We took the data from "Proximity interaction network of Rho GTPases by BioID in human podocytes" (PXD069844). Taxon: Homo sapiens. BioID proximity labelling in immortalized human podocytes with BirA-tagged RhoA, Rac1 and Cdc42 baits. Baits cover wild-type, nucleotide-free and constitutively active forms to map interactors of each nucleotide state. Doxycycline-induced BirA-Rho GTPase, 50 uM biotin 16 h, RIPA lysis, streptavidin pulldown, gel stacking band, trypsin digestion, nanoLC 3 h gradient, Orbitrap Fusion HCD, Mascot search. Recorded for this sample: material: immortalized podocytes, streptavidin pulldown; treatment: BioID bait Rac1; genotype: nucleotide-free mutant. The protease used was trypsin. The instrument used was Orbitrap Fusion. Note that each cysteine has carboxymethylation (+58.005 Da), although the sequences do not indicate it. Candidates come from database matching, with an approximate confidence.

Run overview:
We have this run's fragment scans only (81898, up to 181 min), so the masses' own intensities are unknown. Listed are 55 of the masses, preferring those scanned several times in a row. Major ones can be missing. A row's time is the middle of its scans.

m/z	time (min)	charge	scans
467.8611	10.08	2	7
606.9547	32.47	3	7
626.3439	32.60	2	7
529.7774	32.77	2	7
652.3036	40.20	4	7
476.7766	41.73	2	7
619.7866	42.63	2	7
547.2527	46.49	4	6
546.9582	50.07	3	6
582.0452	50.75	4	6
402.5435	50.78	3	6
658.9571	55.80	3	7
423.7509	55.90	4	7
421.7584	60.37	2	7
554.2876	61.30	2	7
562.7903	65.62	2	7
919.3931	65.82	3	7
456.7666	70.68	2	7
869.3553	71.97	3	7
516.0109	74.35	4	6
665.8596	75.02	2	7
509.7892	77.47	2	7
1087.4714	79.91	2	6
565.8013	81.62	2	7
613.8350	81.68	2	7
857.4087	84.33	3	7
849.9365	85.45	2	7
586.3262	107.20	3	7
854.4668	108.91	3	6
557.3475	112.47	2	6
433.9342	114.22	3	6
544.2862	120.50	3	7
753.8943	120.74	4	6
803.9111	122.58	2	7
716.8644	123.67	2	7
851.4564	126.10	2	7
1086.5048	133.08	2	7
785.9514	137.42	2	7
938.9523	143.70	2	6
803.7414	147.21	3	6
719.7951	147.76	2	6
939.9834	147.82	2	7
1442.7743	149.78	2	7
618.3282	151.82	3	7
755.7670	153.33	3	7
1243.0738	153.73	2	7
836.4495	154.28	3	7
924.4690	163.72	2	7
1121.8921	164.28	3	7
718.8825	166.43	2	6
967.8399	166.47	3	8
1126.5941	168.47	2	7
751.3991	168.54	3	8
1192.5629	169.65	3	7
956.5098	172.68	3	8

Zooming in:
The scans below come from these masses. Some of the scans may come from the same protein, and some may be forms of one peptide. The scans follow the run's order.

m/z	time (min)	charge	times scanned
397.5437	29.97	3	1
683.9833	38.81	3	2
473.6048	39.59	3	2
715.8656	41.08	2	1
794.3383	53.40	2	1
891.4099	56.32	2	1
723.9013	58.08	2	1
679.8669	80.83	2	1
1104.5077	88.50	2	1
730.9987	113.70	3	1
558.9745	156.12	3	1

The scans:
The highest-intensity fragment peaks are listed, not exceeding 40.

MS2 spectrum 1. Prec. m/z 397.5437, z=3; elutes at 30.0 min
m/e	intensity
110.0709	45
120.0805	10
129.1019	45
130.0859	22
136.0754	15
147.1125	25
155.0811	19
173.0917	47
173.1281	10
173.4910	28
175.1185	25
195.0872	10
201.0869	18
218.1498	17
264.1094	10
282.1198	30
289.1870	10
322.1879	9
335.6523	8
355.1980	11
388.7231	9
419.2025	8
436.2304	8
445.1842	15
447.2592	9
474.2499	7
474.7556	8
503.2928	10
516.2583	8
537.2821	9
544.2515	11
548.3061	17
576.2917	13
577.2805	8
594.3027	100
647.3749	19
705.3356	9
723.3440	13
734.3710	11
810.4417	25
Fragment assignments: y1 +K 147.1125, y2 +A 218.1498, y3 +A 289.1870, y5 +SA 447.2592, y6 +T 548.3061, y7 +V 647.3749, y8 +Y 810.4417, y9++ +H 474.2499, b5 544.2515, y1-H2O 129.1019, y1-NH3 130.0859, a5 516.2583, internal SGH-H2O 264.1094, internal SGH 282.1198, internal SGHY 445.1842, immonium H 110.0709, immonium Y 136.0754, y9++ iso1 474.7556
Shortlist:
  VSGHYVTSAAAK	0.99
Protein: Cordon-bleu protein-like 1 (COBLL1, Q53SF7)

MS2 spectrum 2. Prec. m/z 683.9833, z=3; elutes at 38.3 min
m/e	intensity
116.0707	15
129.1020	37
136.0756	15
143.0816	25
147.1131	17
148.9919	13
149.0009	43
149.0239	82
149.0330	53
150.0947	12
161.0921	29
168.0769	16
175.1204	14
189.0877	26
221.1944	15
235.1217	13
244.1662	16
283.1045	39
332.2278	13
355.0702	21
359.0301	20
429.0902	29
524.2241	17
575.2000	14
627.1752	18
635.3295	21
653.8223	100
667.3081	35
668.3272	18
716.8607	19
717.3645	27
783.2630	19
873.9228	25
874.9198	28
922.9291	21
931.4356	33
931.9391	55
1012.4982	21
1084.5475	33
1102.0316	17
Fragment assignments: y1 +K 147.1131, y3 +GK 332.2278, y9 1012.4982, y12++ +HSV 668.3272, y13++ +P 716.8607, y16++ +GQE 873.9228, y17++ +D 931.4356, b2 +ST 189.0877, y1-H2O 129.1020, y17-NH3++ 922.9291, a2 161.0921, immonium Y 136.0756, y13++ iso1 717.3645, y17++ iso1 931.9391
Shortlist:
  STDGQEPHSVVYDTSN(deam)GKK	0.85
  none of these	0.15
Protein: Cordon-bleu protein-like 1 (COBLL1, Q53SF7)

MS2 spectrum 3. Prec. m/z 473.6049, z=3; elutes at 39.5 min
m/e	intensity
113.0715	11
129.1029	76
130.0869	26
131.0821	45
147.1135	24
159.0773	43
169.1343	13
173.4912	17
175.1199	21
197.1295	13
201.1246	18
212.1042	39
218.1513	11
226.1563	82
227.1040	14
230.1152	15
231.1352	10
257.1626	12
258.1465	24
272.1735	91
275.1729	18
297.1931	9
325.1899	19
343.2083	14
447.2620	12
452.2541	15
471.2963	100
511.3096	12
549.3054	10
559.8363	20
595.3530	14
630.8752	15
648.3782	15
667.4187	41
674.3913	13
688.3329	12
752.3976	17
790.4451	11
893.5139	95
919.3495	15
Fragment assignments: y1 +K 147.1135, y2 +Q 275.1729, y4 +PV 471.2963, y6 +PV 667.4187, y8 +PE 893.5139, y8++ 447.2620, y9++ +K 511.3096, y10++ +P 559.8363, y11++ +A 595.3530, y12++ +A 630.8752, y13++ +S 674.3913, b2 +AS 159.0773, b3 +A 230.1152, b8 752.3976, y1-H2O 129.1029, y1-NH3 130.0869, y2-H2O 257.1626, y2-NH3 258.1465, b3-H2O 212.1042, a2 131.0821, internal PV-CO 169.1343, internal PV 197.1295, internal PK 226.1563, internal PE 227.1040, internal APK 297.1931, internal PVQ 325.1899, internal PKPE 452.2541, internal PKPEP 549.3054, internal PKPEPV 648.3782
Shortlist:
  ASAAPKPEPVPVQK	0.99
Protein: PDZ and LIM domain protein 5 (PDLIM5, Q96HC4)

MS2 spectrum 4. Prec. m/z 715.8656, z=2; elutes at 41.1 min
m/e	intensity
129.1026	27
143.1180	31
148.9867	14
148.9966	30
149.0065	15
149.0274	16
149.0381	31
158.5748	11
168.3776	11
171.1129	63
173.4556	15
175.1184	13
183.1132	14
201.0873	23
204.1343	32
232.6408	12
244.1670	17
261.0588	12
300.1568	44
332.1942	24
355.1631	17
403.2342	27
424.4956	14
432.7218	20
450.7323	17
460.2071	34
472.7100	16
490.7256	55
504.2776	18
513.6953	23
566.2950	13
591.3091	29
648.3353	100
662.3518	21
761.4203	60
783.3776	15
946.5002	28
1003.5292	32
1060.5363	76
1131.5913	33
Fragment assignments: y2 +GK 204.1343, y3 +Q 332.1942, y4 +A 403.2342, y5 +T 504.2776, y6 +S 591.3091, y7 +G 648.3353, y8 +L 761.4203, y10 +GQ 946.5002, y11 +G 1003.5292, y12 +G 1060.5363, y13 +A 1131.5913, y13++ 566.2950, b2 +VA 171.1129, b3 +E 300.1568, y1-H2O 129.1026, a2 143.1180, internal AE 201.0873
Shortlist:
  VAEAGGGQLGSTAQGK	0.99
Protein: MyoD family inhibitor domain-containing protein (MDFIC, Q9P1T7)

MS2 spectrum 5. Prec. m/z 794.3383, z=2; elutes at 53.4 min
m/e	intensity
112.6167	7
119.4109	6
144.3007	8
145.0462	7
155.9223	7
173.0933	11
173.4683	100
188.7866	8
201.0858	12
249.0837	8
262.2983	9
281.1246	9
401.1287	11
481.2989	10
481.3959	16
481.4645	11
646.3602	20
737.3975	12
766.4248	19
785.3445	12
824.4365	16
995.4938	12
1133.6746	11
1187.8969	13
Fragment assignments: y6 737.3975, y7 +S 824.4365, y9 +GN 995.4938, b2 +AE 201.0858, a2 173.0933, prec-H2O++ 785.3445
Shortlist:
  AESCGSGNSTGYQIR	0.90
Protein: ATP-dependent DNA/RNA helicase DHX36 (DHX36, Q9H2U1)

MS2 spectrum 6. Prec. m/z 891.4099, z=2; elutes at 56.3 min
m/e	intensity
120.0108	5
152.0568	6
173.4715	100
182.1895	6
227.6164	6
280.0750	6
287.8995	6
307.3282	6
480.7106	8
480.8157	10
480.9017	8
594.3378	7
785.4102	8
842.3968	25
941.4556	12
Fragment assignments: y8 842.3968, y9 +V 941.4556
Shortlist:
  YTEFYHVPTHSDASK	0.60
  none of these	0.40
Protein: PDZ and LIM domain protein 5 (PDLIM5, Q96HC4), if the peptide is right

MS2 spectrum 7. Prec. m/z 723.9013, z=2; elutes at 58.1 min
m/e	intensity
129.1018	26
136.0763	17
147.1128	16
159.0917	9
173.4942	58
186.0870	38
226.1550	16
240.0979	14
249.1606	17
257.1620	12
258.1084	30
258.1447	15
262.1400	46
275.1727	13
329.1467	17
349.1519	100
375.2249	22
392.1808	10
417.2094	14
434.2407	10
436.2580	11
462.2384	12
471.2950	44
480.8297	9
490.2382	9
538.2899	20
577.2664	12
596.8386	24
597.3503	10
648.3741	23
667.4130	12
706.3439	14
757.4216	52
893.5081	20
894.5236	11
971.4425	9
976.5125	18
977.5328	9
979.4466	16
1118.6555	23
Fragment assignments: y1 +K 147.1128, y2 +Q 275.1727, y4 +PV 471.2950, y6 +PV 667.4130, y8 +PE 893.5081, y10 +PK 1118.6555, b3 +(fo)-ASA 258.1084, b4 +A 329.1467, b10 976.5125, y1-H2O 129.1018, y2-H2O 257.1620, y2-NH3 258.1447, b3-H2O 240.0979, internal PKPEPV 648.3741
Shortlist:
  (fo)-ASAAPKPEPVPVQK	0.50
  AS(fo)AAPKPEPVPVQK	0.35
  none of these	0.15
Protein: PDZ and LIM domain protein 5 (PDLIM5, Q96HC4)

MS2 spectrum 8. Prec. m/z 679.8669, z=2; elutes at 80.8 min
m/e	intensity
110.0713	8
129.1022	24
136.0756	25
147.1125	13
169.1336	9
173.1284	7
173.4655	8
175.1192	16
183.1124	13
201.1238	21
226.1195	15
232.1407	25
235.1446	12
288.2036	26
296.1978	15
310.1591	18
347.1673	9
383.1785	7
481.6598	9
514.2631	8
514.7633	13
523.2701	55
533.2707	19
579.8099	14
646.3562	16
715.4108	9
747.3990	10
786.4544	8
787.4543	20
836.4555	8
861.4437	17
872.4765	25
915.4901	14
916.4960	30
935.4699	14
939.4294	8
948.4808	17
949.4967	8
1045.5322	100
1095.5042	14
Fragment assignments: y1 +R 175.1192, y2 +G 232.1407, y3 +N(deam) 347.1673, y5 +SV 533.2707, y6 +I 646.3562, y7 +T 747.3990, y8 +N 861.4437, y9 +S 948.4808, y10 +P 1045.5322, y10++ 523.2701, y11++ +I 579.8099, b2 +VT 201.1238, y10-H2O++ 514.2631, y10-NH3++ 514.7633, b2-H2O 183.1124, b3-H2O 296.1978, a2 173.1284
Shortlist:
  VTIPSNTISVN(deam)GR	0.99
Protein: Cordon-bleu protein-like 1 (COBLL1, Q53SF7)

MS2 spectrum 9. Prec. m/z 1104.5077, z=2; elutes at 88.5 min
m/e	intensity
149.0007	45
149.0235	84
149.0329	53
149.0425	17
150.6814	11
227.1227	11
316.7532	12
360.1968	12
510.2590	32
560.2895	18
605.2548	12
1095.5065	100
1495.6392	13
Fragment assignments: y3 +GQR 360.1968, y5 +AE 560.2895, y13 1495.6392, b5-NH3 510.2590, prec-H2O++ 1095.5065
Shortlist:
  QPTVTSVCSETSQELAEGQR	0.60
  none of these	0.40
Protein: PDZ and LIM domain protein 5 (PDLIM5, Q96HC4), if the peptide is right

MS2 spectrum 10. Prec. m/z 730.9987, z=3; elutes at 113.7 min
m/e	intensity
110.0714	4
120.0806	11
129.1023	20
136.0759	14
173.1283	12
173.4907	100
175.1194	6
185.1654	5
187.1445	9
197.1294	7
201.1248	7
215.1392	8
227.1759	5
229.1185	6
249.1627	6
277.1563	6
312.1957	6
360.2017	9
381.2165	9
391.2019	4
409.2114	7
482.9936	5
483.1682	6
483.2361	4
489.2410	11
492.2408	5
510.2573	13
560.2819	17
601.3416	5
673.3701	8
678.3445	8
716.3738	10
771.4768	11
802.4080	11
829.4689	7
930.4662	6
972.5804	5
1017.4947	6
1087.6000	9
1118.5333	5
Fragment assignments: y1 +R 175.1194, y3 +GQ 360.2017, y4 +E 489.2410, y5 +A 560.2819, y6 +L 673.3701, y7 +E 802.4080, y8 +Q 930.4662, y9 +S 1017.4947, y10 +T 1118.5333, b4 409.2114, b5 +T 510.2573, b4-H2O 391.2019, b5-H2O 492.2408, b7-H2O 678.3445, a4 381.2165
Shortlist:
  (pyro)-QPTVTSVCSETSQELAEGQR	0.99
Protein: PDZ and LIM domain protein 5 (PDLIM5, Q96HC4)

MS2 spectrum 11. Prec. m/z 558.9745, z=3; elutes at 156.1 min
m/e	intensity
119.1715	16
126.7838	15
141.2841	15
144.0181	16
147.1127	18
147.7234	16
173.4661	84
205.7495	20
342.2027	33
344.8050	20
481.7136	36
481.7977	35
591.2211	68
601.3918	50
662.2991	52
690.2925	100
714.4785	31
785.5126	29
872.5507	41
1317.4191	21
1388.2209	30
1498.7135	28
Fragment assignments: y1 +K 147.1127, y5 601.3918, y6 +I 714.4785, y7 +A 785.5126, y8 +S 872.5507, b5 591.2211, b6 +V 690.2925, a6 662.2991, internal IID 342.2027
Shortlist:
  SRDCAVLSAIIDLIK	0.99
Protein: ATP-dependent DNA/RNA helicase DHX36 (DHX36, Q9H2U1)

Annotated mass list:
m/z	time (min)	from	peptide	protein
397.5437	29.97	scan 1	VSGHYVTSAAAK	COBLL1
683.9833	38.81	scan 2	STDGQEPHSVVYDTSN(deam)GKK	COBLL1
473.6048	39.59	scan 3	ASAAPKPEPVPVQK	PDLIM5
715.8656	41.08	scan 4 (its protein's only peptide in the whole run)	VAEAGGGQLGSTAQGK	MDFIC (rests on one peptide)
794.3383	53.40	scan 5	AESCGSGNSTGYQIR	DHX36
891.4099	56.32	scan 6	YTEFYHVPTHSDASK (uncertain)	PDLIM5, if the peptide is right
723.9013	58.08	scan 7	(fo)-ASAAPKPEPVPVQK (site uncertain)	PDLIM5
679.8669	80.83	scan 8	VTIPSNTISVN(deam)GR	COBLL1
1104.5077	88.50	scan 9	QPTVTSVCSETSQELAEGQR (uncertain)	PDLIM5, if the peptide is right
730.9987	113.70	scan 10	(pyro)-QPTVTSVCSETSQELAEGQR	PDLIM5
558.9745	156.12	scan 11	SRDCAVLSAIIDLIK	DHX36

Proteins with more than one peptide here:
- Scans 1, 2 and 8: 3 peptides of Cordon-bleu protein-like 1 (COBLL1, Q53SF7). These scans cover residues 483-501, 875-886 and 1101-1113 of its 1128 residues.
- Scans 3, 7 and 10: 2 peptides of PDZ and LIM domain protein 5 (PDLIM5, Q96HC4). These scans cover residues 84-97 and 206-225 of its 596 residues. Scans 6 and 9 may belong here too.
- Scans 5 and 11: 2 peptides of ATP-dependent DNA/RNA helicase DHX36 (DHX36, Q9H2U1). These scans cover residues 281-295 and 974-988 of its 1008 residues.